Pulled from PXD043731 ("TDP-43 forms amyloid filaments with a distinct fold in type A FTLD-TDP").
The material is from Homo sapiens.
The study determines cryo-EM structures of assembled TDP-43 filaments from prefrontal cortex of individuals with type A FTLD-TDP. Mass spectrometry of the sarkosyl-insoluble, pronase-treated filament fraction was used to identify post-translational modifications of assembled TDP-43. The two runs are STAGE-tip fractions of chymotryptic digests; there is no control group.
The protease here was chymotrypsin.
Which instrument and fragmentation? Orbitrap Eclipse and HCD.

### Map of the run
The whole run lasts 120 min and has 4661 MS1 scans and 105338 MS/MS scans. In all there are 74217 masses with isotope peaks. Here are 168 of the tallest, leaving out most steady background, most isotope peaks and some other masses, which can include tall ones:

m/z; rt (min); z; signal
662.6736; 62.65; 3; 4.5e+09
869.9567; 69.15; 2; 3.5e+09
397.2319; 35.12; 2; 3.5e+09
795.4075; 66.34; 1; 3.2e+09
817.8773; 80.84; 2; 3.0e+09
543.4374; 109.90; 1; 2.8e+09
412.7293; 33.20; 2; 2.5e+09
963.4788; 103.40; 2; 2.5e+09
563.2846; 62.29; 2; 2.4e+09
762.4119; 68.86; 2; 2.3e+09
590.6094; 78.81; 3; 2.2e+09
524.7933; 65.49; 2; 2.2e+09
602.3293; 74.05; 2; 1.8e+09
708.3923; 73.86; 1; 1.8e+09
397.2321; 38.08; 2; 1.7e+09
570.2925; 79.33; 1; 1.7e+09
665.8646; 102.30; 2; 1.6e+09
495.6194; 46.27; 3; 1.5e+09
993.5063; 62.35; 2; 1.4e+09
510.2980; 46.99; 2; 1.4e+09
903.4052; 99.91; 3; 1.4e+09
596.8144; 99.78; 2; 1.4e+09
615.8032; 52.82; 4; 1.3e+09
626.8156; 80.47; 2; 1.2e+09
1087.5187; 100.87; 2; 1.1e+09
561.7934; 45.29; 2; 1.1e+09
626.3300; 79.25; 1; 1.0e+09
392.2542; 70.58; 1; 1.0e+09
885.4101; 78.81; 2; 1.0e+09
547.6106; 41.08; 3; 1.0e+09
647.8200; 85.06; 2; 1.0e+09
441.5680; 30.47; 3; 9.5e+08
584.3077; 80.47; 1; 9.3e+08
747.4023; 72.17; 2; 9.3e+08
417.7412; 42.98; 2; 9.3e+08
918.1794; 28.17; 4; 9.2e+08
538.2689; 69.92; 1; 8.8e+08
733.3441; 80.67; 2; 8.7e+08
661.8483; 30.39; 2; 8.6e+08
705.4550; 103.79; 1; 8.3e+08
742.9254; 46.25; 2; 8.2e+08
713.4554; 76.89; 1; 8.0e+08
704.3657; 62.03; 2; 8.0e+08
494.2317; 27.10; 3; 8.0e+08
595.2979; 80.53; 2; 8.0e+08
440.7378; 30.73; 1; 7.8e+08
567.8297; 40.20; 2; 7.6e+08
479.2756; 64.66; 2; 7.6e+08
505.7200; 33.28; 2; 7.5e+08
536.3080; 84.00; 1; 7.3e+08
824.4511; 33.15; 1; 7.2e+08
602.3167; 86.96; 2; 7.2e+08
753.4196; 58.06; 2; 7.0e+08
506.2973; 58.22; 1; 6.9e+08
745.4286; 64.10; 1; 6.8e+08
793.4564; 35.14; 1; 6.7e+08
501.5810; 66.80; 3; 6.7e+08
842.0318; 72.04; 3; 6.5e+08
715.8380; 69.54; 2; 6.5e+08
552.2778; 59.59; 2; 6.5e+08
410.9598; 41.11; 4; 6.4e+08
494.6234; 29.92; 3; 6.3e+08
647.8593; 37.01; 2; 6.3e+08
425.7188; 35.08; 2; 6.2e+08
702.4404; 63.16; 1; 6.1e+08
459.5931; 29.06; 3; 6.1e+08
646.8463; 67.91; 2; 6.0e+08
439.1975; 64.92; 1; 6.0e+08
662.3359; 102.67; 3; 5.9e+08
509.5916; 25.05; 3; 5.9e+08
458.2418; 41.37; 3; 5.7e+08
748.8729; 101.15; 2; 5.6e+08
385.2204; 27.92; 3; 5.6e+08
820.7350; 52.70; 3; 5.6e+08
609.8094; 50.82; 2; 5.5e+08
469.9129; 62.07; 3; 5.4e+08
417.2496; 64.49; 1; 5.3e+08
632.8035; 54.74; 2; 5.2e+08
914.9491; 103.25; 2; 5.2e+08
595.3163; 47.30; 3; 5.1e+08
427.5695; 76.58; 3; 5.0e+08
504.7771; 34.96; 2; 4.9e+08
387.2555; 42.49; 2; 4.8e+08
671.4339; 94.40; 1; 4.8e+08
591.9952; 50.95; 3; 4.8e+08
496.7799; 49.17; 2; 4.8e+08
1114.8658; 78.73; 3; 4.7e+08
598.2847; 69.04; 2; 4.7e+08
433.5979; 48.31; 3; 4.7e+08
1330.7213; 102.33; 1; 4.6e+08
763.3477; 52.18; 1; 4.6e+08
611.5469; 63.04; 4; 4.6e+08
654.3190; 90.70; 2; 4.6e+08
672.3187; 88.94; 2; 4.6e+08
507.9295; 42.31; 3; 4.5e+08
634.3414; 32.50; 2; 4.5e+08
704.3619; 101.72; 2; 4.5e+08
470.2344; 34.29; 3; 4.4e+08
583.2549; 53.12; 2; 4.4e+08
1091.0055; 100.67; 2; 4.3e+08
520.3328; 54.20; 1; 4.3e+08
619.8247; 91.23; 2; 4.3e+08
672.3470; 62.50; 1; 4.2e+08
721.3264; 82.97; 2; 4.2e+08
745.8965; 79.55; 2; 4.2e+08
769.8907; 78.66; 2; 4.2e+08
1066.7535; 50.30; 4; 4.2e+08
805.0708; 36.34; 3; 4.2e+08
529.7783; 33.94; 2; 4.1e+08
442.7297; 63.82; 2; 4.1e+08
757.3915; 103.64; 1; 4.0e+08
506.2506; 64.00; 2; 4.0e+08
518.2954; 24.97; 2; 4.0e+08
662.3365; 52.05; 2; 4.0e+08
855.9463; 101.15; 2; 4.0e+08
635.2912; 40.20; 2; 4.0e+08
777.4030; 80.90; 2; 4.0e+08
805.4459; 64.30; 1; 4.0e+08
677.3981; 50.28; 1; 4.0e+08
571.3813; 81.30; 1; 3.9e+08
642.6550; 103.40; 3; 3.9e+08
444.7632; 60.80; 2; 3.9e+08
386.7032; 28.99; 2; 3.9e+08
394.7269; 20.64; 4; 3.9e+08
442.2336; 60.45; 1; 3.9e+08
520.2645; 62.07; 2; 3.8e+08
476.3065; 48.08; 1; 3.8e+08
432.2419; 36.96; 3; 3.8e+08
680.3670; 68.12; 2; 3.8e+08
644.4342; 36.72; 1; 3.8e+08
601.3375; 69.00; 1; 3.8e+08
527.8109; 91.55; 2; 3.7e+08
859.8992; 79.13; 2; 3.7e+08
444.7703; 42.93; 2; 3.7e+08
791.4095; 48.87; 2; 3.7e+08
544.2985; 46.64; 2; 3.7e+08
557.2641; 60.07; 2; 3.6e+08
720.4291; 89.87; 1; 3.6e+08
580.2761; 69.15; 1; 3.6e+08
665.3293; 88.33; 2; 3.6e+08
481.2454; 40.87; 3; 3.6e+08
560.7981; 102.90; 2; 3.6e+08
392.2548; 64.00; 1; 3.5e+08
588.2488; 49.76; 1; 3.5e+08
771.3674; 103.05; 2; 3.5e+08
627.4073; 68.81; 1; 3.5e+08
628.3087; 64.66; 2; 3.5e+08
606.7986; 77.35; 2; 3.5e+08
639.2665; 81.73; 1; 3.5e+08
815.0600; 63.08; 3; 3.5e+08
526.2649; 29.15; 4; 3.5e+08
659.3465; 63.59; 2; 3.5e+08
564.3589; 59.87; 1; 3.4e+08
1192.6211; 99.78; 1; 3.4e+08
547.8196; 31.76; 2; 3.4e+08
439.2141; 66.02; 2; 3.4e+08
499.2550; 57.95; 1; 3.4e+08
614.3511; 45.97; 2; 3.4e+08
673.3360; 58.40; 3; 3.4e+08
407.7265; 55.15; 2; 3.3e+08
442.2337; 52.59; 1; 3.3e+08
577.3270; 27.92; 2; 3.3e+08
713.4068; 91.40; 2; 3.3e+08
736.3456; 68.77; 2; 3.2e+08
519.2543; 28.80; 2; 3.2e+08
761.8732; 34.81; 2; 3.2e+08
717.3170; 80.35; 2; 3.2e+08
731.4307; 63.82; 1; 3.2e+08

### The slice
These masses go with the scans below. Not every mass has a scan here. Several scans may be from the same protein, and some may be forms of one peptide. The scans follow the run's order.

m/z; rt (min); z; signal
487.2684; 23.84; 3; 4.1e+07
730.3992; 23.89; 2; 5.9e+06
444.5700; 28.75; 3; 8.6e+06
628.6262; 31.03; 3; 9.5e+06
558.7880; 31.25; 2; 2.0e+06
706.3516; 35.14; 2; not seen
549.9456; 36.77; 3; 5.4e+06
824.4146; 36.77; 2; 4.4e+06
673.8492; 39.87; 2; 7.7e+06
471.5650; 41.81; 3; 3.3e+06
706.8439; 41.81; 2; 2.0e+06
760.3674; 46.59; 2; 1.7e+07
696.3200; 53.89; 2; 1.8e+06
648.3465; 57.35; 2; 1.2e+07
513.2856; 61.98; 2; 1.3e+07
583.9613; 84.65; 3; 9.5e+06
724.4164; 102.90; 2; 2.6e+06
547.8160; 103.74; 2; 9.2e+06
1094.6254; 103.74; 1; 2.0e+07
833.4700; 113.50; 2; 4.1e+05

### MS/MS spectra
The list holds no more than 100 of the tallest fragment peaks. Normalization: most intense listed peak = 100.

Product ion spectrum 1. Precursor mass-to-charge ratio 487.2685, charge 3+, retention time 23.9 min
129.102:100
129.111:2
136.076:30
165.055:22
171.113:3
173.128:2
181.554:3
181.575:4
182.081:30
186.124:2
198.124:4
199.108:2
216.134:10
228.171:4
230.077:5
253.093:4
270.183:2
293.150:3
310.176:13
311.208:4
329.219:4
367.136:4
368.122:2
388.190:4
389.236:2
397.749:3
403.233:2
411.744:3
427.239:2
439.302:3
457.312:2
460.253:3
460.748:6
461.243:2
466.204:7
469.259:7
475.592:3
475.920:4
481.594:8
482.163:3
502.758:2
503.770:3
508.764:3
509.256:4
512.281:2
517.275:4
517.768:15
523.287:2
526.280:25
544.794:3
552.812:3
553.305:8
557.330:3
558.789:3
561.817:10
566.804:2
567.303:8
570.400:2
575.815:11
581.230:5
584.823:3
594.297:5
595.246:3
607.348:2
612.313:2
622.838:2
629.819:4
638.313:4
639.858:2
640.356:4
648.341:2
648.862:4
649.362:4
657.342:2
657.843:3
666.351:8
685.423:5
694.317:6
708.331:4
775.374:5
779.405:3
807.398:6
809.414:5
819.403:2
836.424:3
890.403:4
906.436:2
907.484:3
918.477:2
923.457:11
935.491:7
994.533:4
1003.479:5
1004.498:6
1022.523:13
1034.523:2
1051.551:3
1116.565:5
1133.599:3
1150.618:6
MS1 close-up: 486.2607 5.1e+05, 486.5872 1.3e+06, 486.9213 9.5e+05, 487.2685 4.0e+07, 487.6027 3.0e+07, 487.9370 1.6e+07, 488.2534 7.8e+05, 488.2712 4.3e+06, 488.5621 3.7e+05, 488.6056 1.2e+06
Fragment ions: {"182.08": "y1 +Y", "310.18": "y2 +K", "523.29": "y4 +NV", "638.31": "y5 +D", "775.37": "y6 +H", "388.19": "y6²⁺", "890.40": "y7 +D", "1003.48": "y8 +L", "1116.57": "y9 +L", "558.79": "y9²⁺", "622.84": "y10²⁺ +K", "666.35": "y11²⁺ +S", "216.13": "b2 +KS", "457.31": "b4 +KL", "570.40": "b5 +L", "685.42": "b6 +D", "411.74": "b7²⁺ +H", "469.26": "b8²⁺ +D", "1051.55": "b9 +N", "526.28": "b9²⁺", "1150.62": "b10 +V", "575.82": "b10²⁺", "639.86": "b11²⁺ +K", "293.15": "y2-NH3", "657.34": "y11-H2O²⁺", "657.84": "y11-NH3²⁺", "198.12": "b2-H2O", "199.11": "b2-NH3", "439.30": "b4-H2O", "403.23": "b7-NH3²⁺", "460.25": "b8-H2O²⁺", "460.75": "b8-NH3²⁺", "1034.52": "b9-NH3", "517.28": "b9-H2O²⁺", "517.77": "b9-NH3²⁺", "1133.60": "b10-NH3", "566.80": "b10-H2O²⁺", "567.30": "b10-NH3²⁺", "481.59": "parent-NH3³⁺", "228.17": "internal VK", "230.08": "internal DN", "253.09": "internal DH", "311.21": "internal SKL-H2O", "329.22": "internal SKL", "367.14": "internal HDN", "368.12": "internal DHD", "466.20": "internal HDNV", "482.16": "internal DHDN", "136.08": "imm Y"}
First choice: KSKLLDHDNVKY
Match probability: 99%
From: Ganglioside-induced differentiation-associated protein 1 (GDAP1, Q8TB36)

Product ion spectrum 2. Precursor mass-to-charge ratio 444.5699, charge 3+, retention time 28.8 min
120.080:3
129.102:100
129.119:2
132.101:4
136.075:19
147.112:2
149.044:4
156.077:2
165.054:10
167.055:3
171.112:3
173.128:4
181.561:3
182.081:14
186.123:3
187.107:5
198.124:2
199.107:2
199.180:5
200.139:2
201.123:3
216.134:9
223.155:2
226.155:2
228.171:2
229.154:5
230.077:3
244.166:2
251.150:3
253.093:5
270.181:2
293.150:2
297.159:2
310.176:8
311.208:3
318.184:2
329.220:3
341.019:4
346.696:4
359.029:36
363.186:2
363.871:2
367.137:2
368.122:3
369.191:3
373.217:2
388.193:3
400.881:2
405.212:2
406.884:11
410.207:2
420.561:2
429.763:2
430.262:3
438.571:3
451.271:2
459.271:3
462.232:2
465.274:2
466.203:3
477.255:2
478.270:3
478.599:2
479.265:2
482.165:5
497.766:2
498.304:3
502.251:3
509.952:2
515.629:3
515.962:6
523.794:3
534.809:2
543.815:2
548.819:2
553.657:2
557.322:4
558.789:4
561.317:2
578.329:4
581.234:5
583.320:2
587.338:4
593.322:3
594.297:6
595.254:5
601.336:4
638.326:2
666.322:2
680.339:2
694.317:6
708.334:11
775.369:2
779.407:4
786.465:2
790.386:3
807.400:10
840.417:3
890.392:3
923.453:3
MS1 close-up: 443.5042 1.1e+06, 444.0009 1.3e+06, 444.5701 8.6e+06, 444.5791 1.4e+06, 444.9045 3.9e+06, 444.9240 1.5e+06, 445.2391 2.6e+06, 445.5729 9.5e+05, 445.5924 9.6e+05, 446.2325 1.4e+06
Compared with scan 1, the neutral mass is about 128.10 Da lighter. Shared peaks include that scan's y1, y2, y5, y6, y6²⁺, y7 and y9²⁺. Moved by the same mass, divided by the ion's charge: that scan's b4 to 329.22 (b3 here), b6 to 557.32 (b5 here), b8²⁺ to 405.21 (b7²⁺ here), b9 to 923.45 (b8 here), b9²⁺ to 462.23 (b8²⁺ here).
Fragment ions: {"182.08": "y1 +Y", "310.18": "y2 +K", "638.33": "y5 +DNV", "775.37": "y6 +H", "388.19": "y6²⁺", "890.39": "y7 +D", "502.25": "y8²⁺ +L", "558.79": "y9²⁺ +L", "216.13": "b2 +SK", "329.22": "b3 +L", "557.32": "b5 +LD", "405.21": "b7²⁺ +HD", "923.45": "b8 +N", "462.23": "b8²⁺", "293.15": "y2-NH3", "198.12": "b2-H2O", "199.11": "b2-NH3", "311.21": "b3-H2O", "438.57": "parent-H2O³⁺", "136.08": "imm Y"}
First choice: SKLLDHDNVKY
Match probability: 99%
From: Ganglioside-induced differentiation-associated protein 1 (GDAP1, Q8TB36)

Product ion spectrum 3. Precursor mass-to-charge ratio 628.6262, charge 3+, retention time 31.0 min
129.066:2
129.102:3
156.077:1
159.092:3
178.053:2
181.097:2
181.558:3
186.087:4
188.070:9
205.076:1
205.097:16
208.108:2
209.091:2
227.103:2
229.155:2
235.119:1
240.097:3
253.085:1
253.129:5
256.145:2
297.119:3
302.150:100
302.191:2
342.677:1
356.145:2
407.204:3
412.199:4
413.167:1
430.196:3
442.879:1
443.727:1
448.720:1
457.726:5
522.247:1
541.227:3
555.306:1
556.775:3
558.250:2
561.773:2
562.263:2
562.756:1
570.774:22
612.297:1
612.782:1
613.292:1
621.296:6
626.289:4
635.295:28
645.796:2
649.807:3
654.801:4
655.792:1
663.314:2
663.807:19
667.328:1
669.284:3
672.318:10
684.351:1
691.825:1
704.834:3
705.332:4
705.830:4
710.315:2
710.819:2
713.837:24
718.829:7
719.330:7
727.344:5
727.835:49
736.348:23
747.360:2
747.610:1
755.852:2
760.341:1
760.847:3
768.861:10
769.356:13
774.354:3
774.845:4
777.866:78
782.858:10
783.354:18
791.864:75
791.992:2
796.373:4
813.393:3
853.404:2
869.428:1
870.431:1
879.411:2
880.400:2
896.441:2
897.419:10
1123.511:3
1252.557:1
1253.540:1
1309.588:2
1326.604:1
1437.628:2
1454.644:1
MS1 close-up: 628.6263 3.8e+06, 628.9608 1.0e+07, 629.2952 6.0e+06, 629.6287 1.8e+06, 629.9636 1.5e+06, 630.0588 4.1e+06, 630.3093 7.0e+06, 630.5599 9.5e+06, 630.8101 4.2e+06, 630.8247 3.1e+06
Fragment ions: {"205.10": "y1 +W", "302.15": "y2 +P", "555.31": "b4", "684.35": "b5 +E", "342.68": "b5²⁺", "813.39": "b6 +E", "407.20": "b6²⁺", "457.73": "b7²⁺ +T", "570.77": "b9²⁺ +PE", "635.30": "b10²⁺ +E", "1326.60": "b11 +G", "663.81": "b11²⁺", "727.84": "b12²⁺ +Q", "791.86": "b13²⁺ +Q", "412.20": "y3-H2O", "667.33": "b5-NH3", "796.37": "b6-NH3", "896.44": "b7-H2O", "897.42": "b7-NH3", "448.72": "b7-H2O²⁺", "1123.51": "b9-NH3", "561.77": "b9-H2O²⁺", "562.26": "b9-NH3²⁺", "1252.56": "b10-NH3", "626.29": "b10-H2O²⁺", "1309.59": "b11-NH3", "654.80": "b11-H2O²⁺", "1437.63": "b12-NH3", "718.83": "b12-H2O²⁺", "782.86": "b13-H2O²⁺", "783.35": "b13-NH3²⁺", "186.09": "internal GQ", "209.09": "internal PE-H2O", "227.10": "internal PE", "356.15": "internal PEE", "413.17": "internal PEEG", "541.23": "internal PEEGQ", "669.28": "internal PEEGQQ", "159.09": "imm W", "719.33": "b12-H2O²⁺ 13C"}
First choice: QRRNEETPEEGQQPW
Match probability: 99%
From: Ganglioside-induced differentiation-associated protein 1 (GDAP1, Q8TB36)

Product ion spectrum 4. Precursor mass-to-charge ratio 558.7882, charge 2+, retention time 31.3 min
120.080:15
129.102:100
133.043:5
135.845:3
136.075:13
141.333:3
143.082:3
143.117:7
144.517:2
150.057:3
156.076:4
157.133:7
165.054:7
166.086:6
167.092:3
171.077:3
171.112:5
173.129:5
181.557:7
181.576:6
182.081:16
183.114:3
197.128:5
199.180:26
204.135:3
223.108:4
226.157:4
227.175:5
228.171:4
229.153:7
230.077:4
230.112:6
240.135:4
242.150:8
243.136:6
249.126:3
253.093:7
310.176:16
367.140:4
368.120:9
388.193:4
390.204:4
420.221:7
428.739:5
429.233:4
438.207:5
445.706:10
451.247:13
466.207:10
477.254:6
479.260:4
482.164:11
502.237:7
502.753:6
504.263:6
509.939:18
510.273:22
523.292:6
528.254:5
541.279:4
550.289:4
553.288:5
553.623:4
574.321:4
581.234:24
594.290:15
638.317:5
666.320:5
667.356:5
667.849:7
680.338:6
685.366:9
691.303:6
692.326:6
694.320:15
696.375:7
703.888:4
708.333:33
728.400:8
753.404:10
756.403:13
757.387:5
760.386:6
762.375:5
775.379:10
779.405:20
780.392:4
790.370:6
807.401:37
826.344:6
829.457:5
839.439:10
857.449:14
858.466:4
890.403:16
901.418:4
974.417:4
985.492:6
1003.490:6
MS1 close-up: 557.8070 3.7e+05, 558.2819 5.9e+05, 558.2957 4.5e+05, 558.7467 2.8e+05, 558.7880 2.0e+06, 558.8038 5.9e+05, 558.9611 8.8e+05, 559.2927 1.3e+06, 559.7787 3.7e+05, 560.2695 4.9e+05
Relative to scan 2, this peptide measures about 215.13 Da lighter. Shared peaks include that scan's y1, y2, y5, y6, y6²⁺ and y7. Shifted by that mass: scan 2's b8 to 708.33 (b6 here).
Fragment ions: {"182.08": "y1 +Y", "310.18": "y2 +K", "523.29": "y4 +NV", "638.32": "y5 +D", "775.38": "y6 +H", "388.19": "y6²⁺", "890.40": "y7 +D", "445.71": "y7²⁺", "1003.49": "y8 +L", "227.18": "b2 +LL", "479.26": "b4 +DH", "240.14": "b4²⁺", "594.29": "b5 +D", "708.33": "b6 +N", "807.40": "b7 +V", "985.49": "y8-H2O", "691.30": "b6-NH3", "790.37": "b7-NH3", "199.18": "a2", "680.34": "a6", "779.41": "a7", "367.14": "internal HDN", "368.12": "internal DHD", "466.21": "internal HDNV", "482.16": "internal DHDN", "136.08": "imm Y"}
First choice: LLDHDNVKY
Match probability: 99%
From: Ganglioside-induced differentiation-associated protein 1 (GDAP1, Q8TB36)

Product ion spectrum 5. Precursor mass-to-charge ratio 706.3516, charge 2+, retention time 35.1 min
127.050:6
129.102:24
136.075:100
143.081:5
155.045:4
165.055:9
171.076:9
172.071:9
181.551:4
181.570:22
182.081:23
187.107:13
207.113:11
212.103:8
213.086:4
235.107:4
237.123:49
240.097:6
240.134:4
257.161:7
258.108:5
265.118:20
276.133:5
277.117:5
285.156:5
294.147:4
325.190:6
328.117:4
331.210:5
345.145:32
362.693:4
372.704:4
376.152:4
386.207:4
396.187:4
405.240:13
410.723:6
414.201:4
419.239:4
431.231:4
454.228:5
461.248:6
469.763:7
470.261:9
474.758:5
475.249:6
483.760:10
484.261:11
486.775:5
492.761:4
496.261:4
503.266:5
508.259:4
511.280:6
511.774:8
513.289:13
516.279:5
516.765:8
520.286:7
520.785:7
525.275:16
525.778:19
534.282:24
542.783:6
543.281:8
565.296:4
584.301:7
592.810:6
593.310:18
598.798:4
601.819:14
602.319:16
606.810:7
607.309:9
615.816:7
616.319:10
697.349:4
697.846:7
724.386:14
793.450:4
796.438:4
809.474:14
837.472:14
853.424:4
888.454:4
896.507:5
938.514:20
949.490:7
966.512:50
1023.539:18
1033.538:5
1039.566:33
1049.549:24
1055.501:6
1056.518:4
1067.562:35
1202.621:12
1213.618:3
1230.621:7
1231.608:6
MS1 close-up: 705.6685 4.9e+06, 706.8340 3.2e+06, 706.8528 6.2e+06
Fragment ions: {"182.08": "y1 +Y", "345.15": "y2 +Y", "172.07": "b2 +GN", "513.29": "b5 +GKR", "724.39": "b7 +PN", "362.69": "b7²⁺", "837.47": "b8 +L", "419.24": "b8²⁺", "966.51": "b9 +E", "483.76": "b9²⁺", "1067.56": "b10 +T", "534.28": "b10²⁺", "1230.62": "b11 +Y", "615.82": "b11²⁺", "155.05": "b2-NH3", "496.26": "b5-NH3", "593.31": "b6-NH3", "410.72": "b8-NH3²⁺", "949.49": "b9-NH3", "474.76": "b9-H2O²⁺", "475.25": "b9-NH3²⁺", "1049.55": "b10-H2O", "525.28": "b10-H2O²⁺", "525.78": "b10-NH3²⁺", "606.81": "b11-H2O²⁺", "607.31": "b11-NH3²⁺", "809.47": "a8", "938.51": "a9", "1039.57": "a10", "1202.62": "a11", "697.35": "parent-H2O²⁺", "697.85": "parent-NH3²⁺", "212.10": "internal PN", "237.12": "internal TY-CO", "265.12": "internal TY", "325.19": "internal PNL", "454.23": "internal PNLE", "136.08": "imm Y", "484.26": "b9²⁺ 13C", "616.32": "b11²⁺ 13C"}
First choice: GNGKRPNLETYY
Match probability: 99%
From: Ganglioside-induced differentiation-associated protein 1 (GDAP1, Q8TB36)

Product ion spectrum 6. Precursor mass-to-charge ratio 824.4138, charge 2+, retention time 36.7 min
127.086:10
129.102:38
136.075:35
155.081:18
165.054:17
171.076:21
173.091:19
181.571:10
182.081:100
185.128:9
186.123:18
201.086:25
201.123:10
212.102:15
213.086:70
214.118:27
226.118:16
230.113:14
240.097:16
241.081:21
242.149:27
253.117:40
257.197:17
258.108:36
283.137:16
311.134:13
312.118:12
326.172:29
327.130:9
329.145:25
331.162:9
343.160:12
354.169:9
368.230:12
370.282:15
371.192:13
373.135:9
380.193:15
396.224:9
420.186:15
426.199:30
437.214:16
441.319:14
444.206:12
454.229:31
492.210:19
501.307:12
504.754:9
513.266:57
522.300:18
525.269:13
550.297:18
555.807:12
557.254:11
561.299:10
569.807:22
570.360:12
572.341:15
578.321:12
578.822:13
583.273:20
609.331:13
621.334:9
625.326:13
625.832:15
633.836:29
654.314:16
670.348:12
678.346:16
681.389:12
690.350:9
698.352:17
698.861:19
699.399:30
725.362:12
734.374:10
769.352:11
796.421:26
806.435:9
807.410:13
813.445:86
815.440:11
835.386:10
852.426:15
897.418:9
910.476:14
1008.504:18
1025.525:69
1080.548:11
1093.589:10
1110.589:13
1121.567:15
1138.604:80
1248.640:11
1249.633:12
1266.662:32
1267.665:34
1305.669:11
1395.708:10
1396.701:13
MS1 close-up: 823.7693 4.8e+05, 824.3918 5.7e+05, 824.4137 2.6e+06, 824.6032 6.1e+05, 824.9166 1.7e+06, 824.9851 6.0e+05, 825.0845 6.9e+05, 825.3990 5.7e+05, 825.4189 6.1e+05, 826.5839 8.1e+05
Fragment ions: {"182.08": "y1 +Y", "253.12": "y2 +A", "835.39": "y7", "257.20": "b2 +KK", "370.28": "b3 +L", "441.32": "b4 +A", "570.36": "b5 +E", "699.40": "b6 +E", "813.45": "b7 +N", "1025.53": "b9 +PD", "513.27": "b9²⁺", "1138.60": "b10 +L", "569.81": "b10²⁺", "1266.66": "b11 +Q", "633.84": "b11²⁺", "1395.71": "b12 +E", "698.35": "b12²⁺", "492.21": "y4-H2O", "681.39": "b6-H2O", "796.42": "b7-NH3", "1008.50": "b9-NH3", "504.75": "b9-NH3²⁺", "561.30": "b10-NH3²⁺", "1249.63": "b11-NH3", "625.33": "b11-NH3²⁺", "725.36": "b13-NH3²⁺", "173.09": "internal AE-CO", "185.13": "internal LA", "201.09": "internal AE", "212.10": "internal NP", "213.09": "internal PD", "230.11": "internal QE-CO", "240.10": "internal QE-H2O", "242.15": "internal LQ", "258.11": "internal QE", "311.13": "internal QEA-H2O", "326.17": "internal PDL", "327.13": "internal NPD", "329.15": "internal QEA", "371.19": "internal LQE", "373.14": "internal EEN", "454.23": "internal PDLQ", "583.27": "internal PDLQE", "136.08": "imm Y", "625.83": "b11-NH3²⁺ 13C", "1267.67": "b11 13C", "1396.70": "b12 13C"}
First choice: KKLAEENPDLQEAY
Match probability: 99%
From: Ganglioside-induced differentiation-associated protein 1 (GDAP1, Q8TB36)

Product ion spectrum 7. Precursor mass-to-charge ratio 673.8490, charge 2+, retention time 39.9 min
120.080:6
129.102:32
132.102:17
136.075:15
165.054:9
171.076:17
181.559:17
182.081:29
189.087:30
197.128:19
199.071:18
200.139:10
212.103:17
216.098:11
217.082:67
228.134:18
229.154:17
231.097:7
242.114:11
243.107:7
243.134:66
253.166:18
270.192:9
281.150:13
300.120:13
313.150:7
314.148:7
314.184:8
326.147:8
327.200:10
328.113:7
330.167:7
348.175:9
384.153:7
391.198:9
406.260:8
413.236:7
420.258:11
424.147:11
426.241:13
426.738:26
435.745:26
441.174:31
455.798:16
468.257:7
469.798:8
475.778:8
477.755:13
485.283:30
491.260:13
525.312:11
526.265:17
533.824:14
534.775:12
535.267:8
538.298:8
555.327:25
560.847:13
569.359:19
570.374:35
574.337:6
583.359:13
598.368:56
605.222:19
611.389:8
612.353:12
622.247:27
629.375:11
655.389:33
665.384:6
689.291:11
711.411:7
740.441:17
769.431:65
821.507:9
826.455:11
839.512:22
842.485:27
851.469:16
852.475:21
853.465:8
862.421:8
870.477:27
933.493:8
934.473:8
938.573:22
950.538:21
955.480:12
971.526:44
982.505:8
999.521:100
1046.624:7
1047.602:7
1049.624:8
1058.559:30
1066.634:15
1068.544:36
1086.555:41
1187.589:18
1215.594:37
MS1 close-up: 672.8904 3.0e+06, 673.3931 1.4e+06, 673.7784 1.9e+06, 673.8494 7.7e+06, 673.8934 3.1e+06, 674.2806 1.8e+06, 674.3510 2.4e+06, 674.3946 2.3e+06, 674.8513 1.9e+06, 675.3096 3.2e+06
Fragment ions: {"132.10": "y1 +L", "348.18": "y3 +SE", "862.42": "y8", "270.19": "b2 +IR", "485.28": "b4 +SQ", "598.37": "b5 +I", "655.39": "b6 +G", "769.43": "b7 +N", "870.48": "b8 +T", "435.75": "b8²⁺", "999.52": "b9 +E", "1086.56": "b10 +S", "1215.59": "b11 +E", "243.13": "y2-H2O", "330.17": "y3-H2O", "253.17": "b2-NH3", "468.26": "b4-NH3", "852.48": "b8-H2O", "426.74": "b8-H2O²⁺", "982.51": "b9-NH3", "491.26": "b9-H2O²⁺", "1068.54": "b10-H2O", "534.78": "b10-H2O²⁺", "535.27": "b10-NH3²⁺", "570.37": "a5", "842.49": "a8", "971.53": "a9", "1058.56": "a10"}
First choice: IRSQIGNTESEL
Match probability: 99%
From: Ganglioside-induced differentiation-associated protein 1 (GDAP1, Q8TB36)

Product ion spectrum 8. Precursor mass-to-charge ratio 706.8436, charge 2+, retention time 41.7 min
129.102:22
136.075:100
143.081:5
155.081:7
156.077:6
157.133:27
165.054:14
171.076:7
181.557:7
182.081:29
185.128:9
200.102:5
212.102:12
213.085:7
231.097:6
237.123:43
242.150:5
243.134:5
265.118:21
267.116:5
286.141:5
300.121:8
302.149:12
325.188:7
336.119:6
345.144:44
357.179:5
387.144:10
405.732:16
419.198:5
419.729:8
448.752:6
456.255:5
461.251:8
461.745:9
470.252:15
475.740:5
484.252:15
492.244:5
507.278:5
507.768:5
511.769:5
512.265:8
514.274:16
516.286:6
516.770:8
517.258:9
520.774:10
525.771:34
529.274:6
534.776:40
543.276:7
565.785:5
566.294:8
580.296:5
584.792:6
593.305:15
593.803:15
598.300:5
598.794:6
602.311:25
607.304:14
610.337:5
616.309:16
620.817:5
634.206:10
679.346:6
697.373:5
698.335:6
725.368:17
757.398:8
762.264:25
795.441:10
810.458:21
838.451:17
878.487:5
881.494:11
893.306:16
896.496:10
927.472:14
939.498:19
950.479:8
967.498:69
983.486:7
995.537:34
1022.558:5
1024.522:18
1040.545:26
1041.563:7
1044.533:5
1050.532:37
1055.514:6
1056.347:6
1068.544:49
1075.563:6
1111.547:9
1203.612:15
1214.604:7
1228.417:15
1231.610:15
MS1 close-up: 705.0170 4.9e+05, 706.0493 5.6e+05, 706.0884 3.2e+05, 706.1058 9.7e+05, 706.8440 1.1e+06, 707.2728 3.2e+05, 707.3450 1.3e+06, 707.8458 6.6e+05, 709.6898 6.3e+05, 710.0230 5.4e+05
Compared with scan 5, this peptide measures about 0.98 Da heavier. Shared peaks include scan 5's y1 and y2. Moved by the same mass, divided by the ion's charge: scan 5's b5 to 514.27, b7 to 725.37, b8 to 838.45, b8²⁺ to 419.73, b9 to 967.50.
Fragment ions: {"182.08": "y1 +Y", "345.14": "y2 +Y", "1055.51": "y8", "620.82": "y10²⁺ +GK", "514.27": "b5", "725.37": "b7 +PN", "838.45": "b8 +L", "419.73": "b8²⁺", "967.50": "b9 +E", "484.25": "b9²⁺", "1068.54": "b10 +T", "534.78": "b10²⁺", "1231.61": "b11 +Y", "616.31": "b11²⁺", "950.48": "b9-NH3", "475.74": "b9-NH3²⁺", "1050.53": "b10-H2O", "525.77": "b10-H2O²⁺", "607.30": "b11-H2O²⁺", "697.37": "a7", "810.46": "a8", "939.50": "a9", "1040.55": "a10", "1203.61": "a11", "698.34": "parent-NH3²⁺", "212.10": "internal PN", "213.09": "internal ET-H2O", "231.10": "internal ET", "237.12": "internal TY-CO", "243.13": "internal LE", "265.12": "internal TY", "325.19": "internal PNL", "357.18": "internal NLE", "136.08": "imm Y"}
First choice: GN[Deamidated]GKRPNLETYY
Match probability: 98%
From: Ganglioside-induced differentiation-associated protein 1 (GDAP1, Q8TB36)

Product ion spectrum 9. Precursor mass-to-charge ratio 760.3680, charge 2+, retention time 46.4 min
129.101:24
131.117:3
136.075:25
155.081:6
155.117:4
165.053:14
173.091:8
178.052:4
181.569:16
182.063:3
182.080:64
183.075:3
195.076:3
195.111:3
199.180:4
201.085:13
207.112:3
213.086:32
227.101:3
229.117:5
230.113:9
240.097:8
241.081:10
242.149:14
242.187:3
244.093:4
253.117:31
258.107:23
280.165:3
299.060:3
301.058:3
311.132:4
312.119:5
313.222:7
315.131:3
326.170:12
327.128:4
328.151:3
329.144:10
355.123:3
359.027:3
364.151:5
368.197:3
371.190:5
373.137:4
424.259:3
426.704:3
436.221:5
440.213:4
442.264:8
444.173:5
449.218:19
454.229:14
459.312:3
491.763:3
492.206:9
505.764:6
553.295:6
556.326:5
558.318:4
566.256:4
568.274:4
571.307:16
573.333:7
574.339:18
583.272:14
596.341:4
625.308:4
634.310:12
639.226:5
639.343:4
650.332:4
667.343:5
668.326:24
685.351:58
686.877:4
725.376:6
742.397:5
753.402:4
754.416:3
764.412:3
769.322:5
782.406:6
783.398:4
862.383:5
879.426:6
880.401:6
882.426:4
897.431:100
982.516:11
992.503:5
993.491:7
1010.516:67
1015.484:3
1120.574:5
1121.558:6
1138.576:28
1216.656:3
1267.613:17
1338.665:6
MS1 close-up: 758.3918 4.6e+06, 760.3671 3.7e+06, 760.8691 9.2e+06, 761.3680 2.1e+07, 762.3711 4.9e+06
Compared with scan 6, this peptide measures about 128.09 Da lighter. Shared peaks include that scan's y1 and y2. Moved by the same mass: scan 6's b3 to 242.19 (b2 here), b4 to 313.22 (b3 here), b5 to 442.26 (b4 here), b6 to 571.31 (b5 here), b7 to 685.35 (b6 here).
Fragment ions: {"182.08": "y1 +Y", "253.12": "y2 +A", "242.19": "b2 +KL", "313.22": "b3 +A", "442.26": "b4 +E", "571.31": "b5 +E", "685.35": "b6 +N", "782.41": "b7 +P", "897.43": "b8 +D", "449.22": "b8²⁺", "1010.52": "b9 +L", "505.76": "b9²⁺", "1138.58": "b10 +Q", "1267.61": "b11 +E", "634.31": "b11²⁺", "1338.67": "b12 +A", "364.15": "y3-H2O", "492.21": "y4-H2O", "424.26": "b4-H2O", "553.30": "b5-H2O", "667.34": "b6-H2O", "668.33": "b6-NH3", "879.43": "b8-H2O", "880.40": "b8-NH3", "440.21": "b8-H2O²⁺", "992.50": "b9-H2O", "993.49": "b9-NH3", "1120.57": "b10-H2O", "1121.56": "b10-NH3", "625.31": "b11-H2O²⁺", "982.52": "a9", "173.09": "internal AE-CO", "183.08": "internal AE-H2O", "201.09": "internal AE", "213.09": "internal PD", "229.12": "internal DL", "230.11": "internal QE-CO", "240.10": "internal QE-H2O", "242.15": "internal LQ", "244.09": "internal EN", "258.11": "internal QE", "326.17": "internal PDL", "327.13": "internal NPD", "329.14": "internal QEA", "355.12": "internal EEN-H2O", "371.19": "internal LQE", "373.14": "internal EEN", "444.17": "internal AEEN", "454.23": "internal PDLQ", "583.27": "internal PDLQE", "136.08": "imm Y"}
First choice: KLAEENPDLQEAY
Match probability: 99%
From: Ganglioside-induced differentiation-associated protein 1 (GDAP1, Q8TB36)

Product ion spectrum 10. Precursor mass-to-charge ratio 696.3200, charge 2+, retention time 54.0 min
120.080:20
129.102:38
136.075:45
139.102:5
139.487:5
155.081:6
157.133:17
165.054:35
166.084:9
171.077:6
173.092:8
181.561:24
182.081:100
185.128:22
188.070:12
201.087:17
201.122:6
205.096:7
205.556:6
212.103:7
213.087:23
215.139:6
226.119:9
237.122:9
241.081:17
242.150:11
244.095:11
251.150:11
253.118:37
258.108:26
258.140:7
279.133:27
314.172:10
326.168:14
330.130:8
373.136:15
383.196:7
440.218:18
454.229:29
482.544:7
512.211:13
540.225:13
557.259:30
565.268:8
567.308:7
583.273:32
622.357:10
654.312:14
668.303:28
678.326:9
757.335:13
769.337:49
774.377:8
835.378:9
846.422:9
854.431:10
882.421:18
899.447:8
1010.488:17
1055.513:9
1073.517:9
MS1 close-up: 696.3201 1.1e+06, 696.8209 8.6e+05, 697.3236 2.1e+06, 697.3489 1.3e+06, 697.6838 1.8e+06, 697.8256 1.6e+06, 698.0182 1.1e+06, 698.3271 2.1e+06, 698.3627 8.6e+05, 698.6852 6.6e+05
Relative to scan 9, this peptide measures about 128.10 Da lighter. Shared peaks include scan 9's y1 and y2. Shifted by that mass: scan 9's b3 to 185.13 (b2 here), b4 to 314.17 (b3 here), b6 to 557.26 (b5 here), b7 to 654.31 (b6 here), b8 to 769.34 (b7 here).
Fragment ions: {"182.08": "y1 +Y", "253.12": "y2 +A", "835.38": "y7", "185.13": "b2 +LA", "314.17": "b3 +E", "557.26": "b5 +EN", "654.31": "b6 +P", "769.34": "b7 +D", "882.42": "b8 +L", "1010.49": "b9 +Q", "540.23": "b5-NH3", "157.13": "a2", "854.43": "a8", "330.13": "internal AEE", "373.14": "internal EEN", "454.23": "internal PDLQ", "583.27": "internal PDLQE", "136.08": "imm Y"}
First choice: LAEENPDLQEAY
Match probability: 99%
From: Ganglioside-induced differentiation-associated protein 1 (GDAP1, Q8TB36)

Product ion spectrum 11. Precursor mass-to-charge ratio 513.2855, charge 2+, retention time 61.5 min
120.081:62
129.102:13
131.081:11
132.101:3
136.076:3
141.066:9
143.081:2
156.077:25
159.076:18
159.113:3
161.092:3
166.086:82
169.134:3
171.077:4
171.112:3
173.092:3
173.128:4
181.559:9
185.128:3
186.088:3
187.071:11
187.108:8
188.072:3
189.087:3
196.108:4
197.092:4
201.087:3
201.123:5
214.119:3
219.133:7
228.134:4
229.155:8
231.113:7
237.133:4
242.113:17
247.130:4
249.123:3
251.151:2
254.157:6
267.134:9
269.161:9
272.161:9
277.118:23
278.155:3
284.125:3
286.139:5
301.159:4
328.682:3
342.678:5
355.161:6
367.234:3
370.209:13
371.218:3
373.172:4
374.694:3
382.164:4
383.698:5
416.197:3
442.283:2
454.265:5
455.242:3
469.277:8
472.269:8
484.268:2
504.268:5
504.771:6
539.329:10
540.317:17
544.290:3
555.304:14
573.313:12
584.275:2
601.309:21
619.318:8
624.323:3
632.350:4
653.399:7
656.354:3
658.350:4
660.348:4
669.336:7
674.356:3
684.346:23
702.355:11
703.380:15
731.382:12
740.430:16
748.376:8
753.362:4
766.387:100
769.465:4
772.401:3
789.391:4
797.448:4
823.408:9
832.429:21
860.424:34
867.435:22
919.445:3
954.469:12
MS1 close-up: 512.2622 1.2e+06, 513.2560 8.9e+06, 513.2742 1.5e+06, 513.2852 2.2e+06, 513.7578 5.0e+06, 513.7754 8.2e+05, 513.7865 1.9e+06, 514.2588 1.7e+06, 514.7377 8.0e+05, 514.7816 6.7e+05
Fragment ions: {"156.08": "y1 +H", "269.16": "y2 +L", "370.21": "y3 +T", "469.28": "y4 +V", "540.32": "y5 +A", "653.40": "y6 +L", "740.43": "y7 +S", "187.07": "b2 +AD", "286.14": "b3 +V", "373.17": "b4 +S", "251.15": "y2-H2O", "355.16": "b4-H2O", "159.08": "a2", "504.77": "parent-NH3²⁺"}
First choice: ADVSLAVTLH
Match probability: 99%
From: Ganglioside-induced differentiation-associated protein 1 (GDAP1, Q8TB36)

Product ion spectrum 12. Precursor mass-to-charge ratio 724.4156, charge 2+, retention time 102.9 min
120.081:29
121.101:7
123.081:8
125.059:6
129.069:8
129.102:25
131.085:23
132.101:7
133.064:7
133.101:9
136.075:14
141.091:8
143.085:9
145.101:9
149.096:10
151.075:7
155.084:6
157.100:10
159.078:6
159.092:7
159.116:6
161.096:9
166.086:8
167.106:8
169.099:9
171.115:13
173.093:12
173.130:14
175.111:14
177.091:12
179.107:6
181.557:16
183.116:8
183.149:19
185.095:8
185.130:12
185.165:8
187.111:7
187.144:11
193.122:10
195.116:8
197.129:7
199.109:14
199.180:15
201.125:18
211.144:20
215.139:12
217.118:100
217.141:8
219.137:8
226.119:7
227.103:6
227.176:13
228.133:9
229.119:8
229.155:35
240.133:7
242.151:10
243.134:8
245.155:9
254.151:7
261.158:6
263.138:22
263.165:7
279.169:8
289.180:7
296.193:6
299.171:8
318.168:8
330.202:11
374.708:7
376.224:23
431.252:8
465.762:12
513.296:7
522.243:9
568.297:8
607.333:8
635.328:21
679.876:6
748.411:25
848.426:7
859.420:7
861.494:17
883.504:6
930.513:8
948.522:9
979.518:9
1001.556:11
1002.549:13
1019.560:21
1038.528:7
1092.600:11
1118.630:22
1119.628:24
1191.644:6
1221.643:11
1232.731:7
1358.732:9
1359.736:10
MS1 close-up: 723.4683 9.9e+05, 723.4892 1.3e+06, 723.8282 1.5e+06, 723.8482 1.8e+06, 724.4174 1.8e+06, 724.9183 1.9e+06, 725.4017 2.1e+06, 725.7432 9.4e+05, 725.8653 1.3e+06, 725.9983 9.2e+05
Fragment ions: {"217.12": "y2 +PT", "330.20": "y3 +L", "522.24": "b5", "635.33": "b6 +I", "748.41": "b7 +L", "374.71": "b7²⁺", "861.49": "b8 +I", "431.25": "b8²⁺", "948.52": "b9 +S", "1019.56": "b10 +A", "1118.63": "b11 +V", "199.11": "y2-H2O", "930.51": "b9-H2O", "465.76": "b9-H2O²⁺", "1001.56": "b10-H2O", "1002.55": "b10-NH3", "607.33": "a6", "1119.63": "b11 13C"}
First choice: GHVNNILISAVLPT
Match probability: 99%
From: Ganglioside-induced differentiation-associated protein 1 (GDAP1, Q8TB36)

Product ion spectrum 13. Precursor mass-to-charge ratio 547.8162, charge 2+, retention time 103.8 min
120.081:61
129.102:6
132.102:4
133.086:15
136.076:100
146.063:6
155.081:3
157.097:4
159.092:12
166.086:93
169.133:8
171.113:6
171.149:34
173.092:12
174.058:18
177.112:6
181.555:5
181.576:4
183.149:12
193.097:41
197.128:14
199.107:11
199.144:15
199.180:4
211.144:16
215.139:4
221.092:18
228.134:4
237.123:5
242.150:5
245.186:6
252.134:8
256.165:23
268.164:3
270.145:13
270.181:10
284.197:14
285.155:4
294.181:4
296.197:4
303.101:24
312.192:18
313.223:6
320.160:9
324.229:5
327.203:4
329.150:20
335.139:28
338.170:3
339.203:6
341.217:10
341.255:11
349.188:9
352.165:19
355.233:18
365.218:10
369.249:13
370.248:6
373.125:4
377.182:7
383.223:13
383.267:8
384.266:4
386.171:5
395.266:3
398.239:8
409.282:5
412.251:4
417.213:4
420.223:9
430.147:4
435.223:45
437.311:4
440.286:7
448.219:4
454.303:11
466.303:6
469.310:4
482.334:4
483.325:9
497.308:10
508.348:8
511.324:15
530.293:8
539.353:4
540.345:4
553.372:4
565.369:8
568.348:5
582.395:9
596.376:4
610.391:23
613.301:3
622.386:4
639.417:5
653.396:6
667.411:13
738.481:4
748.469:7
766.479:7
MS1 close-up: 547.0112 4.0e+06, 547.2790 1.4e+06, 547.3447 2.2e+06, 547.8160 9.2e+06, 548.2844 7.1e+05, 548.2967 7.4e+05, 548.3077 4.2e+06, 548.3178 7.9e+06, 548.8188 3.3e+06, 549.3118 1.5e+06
Fragment ions: {"166.09": "y1 +F", "329.15": "y2 +Y", "386.17": "y3 +G", "613.30": "y6 +AGV", "199.14": "b2 +VV", "256.17": "b3 +G", "369.25": "b4 +L", "482.33": "b5 +L", "553.37": "b6 +A", "610.39": "b7 +G", "766.48": "b9 +VG", "748.47": "b9-H2O", "171.15": "a2", "341.26": "a4", "582.40": "a7", "228.13": "internal AGV", "242.15": "internal LAG", "270.18": "internal VGL", "284.20": "internal GLL", "285.16": "internal AGVG", "320.16": "internal VGY", "341.22": "internal LAGV", "355.23": "internal GLLA", "377.18": "internal GVGY", "383.27": "internal VGLL", "120.08": "imm F", "136.08": "imm Y"}
First choice: VVGLLAGVGYF
Match probability: 99%
From: Ganglioside-induced differentiation-associated protein 1 (GDAP1, Q8TB36)

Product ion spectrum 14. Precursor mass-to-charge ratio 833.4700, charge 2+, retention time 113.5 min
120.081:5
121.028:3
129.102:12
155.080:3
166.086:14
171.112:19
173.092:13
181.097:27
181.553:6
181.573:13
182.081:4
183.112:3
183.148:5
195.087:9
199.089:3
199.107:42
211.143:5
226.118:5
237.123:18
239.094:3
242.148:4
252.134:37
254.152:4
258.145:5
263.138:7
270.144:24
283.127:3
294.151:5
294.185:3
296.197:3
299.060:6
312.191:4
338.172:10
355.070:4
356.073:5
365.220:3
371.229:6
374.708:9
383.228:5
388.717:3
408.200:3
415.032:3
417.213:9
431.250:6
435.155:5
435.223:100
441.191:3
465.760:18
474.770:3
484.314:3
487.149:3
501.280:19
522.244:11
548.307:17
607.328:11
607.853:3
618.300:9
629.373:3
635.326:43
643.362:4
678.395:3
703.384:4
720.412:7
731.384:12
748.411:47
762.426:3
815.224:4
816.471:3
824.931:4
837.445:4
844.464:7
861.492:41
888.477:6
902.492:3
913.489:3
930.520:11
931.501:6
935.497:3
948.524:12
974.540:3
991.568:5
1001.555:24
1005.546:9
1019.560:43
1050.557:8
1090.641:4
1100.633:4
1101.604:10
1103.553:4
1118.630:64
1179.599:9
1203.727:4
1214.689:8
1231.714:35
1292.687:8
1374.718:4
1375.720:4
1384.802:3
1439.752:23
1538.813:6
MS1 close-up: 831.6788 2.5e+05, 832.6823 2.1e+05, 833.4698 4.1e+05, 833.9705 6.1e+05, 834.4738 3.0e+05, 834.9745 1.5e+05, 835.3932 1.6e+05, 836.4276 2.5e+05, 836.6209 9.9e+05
Against scan 12, this peptide measures about 218.11 Da heavier. Recurring here: that scan's b5, b6, b7, b8, b8²⁺, b9, b10 and b11. Moved by the same mass: scan 12's y2 to 435.22 (y4 here), y3 to 548.31 (y5 here).
Fragment ions: {"166.09": "y1 +F", "237.12": "y2 +A", "338.17": "y3 +T", "435.22": "y4 +P", "548.31": "y5 +L", "195.09": "b2 +GH", "408.20": "b4 +VN", "522.24": "b5 +N", "635.33": "b6 +I", "748.41": "b7 +L", "861.49": "b8 +I", "431.25": "b8²⁺", "948.52": "b9 +S", "474.77": "b9²⁺", "1019.56": "b10 +A", "1118.63": "b11 +V", "1231.71": "b12 +L", "417.21": "y4-H2O", "618.30": "b6-NH3", "731.38": "b7-NH3", "844.46": "b8-NH3", "930.52": "b9-H2O", "931.50": "b9-NH3", "465.76": "b9-H2O²⁺", "1001.56": "b10-H2O", "501.28": "b10-H2O²⁺", "1101.60": "b11-NH3", "1214.69": "b12-NH3", "607.85": "b12-NH3²⁺", "607.33": "a6", "720.41": "a7", "991.57": "a10", "1090.64": "a11", "1203.73": "a12", "155.08": "internal TA-H2O", "171.11": "internal AV", "173.09": "internal TA", "181.10": "internal PT-H2O", "183.15": "internal LP-CO", "199.11": "internal PT", "211.14": "internal LP", "252.13": "internal PTA-H2O", "258.15": "internal SAV", "270.14": "internal PTA", "312.19": "internal LPT", "371.23": "internal ISAV", "383.23": "internal LPTA", "120.08": "imm F"}
First choice: GHVNNILISAVLPTAF
Match probability: 99%
From: Ganglioside-induced differentiation-associated protein 1 (GDAP1, Q8TB36)

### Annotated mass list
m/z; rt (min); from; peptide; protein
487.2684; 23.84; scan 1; KSKLLDHDNVKY; GDAP1
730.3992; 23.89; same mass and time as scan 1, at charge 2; KSKLLDHDNVKY; GDAP1
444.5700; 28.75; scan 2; SKLLDHDNVKY; GDAP1
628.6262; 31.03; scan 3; QRRNEETPEEGQQPW; GDAP1
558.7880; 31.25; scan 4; LLDHDNVKY; GDAP1
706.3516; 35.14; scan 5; GNGKRPNLETYY; GDAP1
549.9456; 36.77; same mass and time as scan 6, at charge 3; KKLAEENPDLQEAY; GDAP1
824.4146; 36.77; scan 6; KKLAEENPDLQEAY; GDAP1
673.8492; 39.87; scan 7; IRSQIGNTESEL; GDAP1
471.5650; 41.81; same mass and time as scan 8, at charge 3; GN[Deamidated]GKRPNLETYY; GDAP1
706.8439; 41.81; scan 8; GN[Deamidated]GKRPNLETYY; GDAP1
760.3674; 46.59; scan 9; KLAEENPDLQEAY; GDAP1
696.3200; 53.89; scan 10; LAEENPDLQEAY; GDAP1
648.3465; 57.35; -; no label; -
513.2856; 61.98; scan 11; ADVSLAVTLH; GDAP1
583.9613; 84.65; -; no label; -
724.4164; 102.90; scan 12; GHVNNILISAVLPT; GDAP1
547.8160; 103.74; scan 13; VVGLLAGVGYF; GDAP1
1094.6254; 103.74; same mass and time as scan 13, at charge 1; VVGLLAGVGYF; GDAP1
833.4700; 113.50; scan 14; GHVNNILISAVLPTAF; GDAP1

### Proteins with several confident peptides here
- Scans 1, 2, 3, 4, 5, 6, 7, 8, 9, 10, 11, 12, 13 and 14: 13 peptides of Ganglioside-induced differentiation-associated protein 1 (GDAP1, Q8TB36). These scans cover residues 160-185, 193-204, 224-238, 247-256, 269-280, 294-309 and 325-335 of its 358 residues.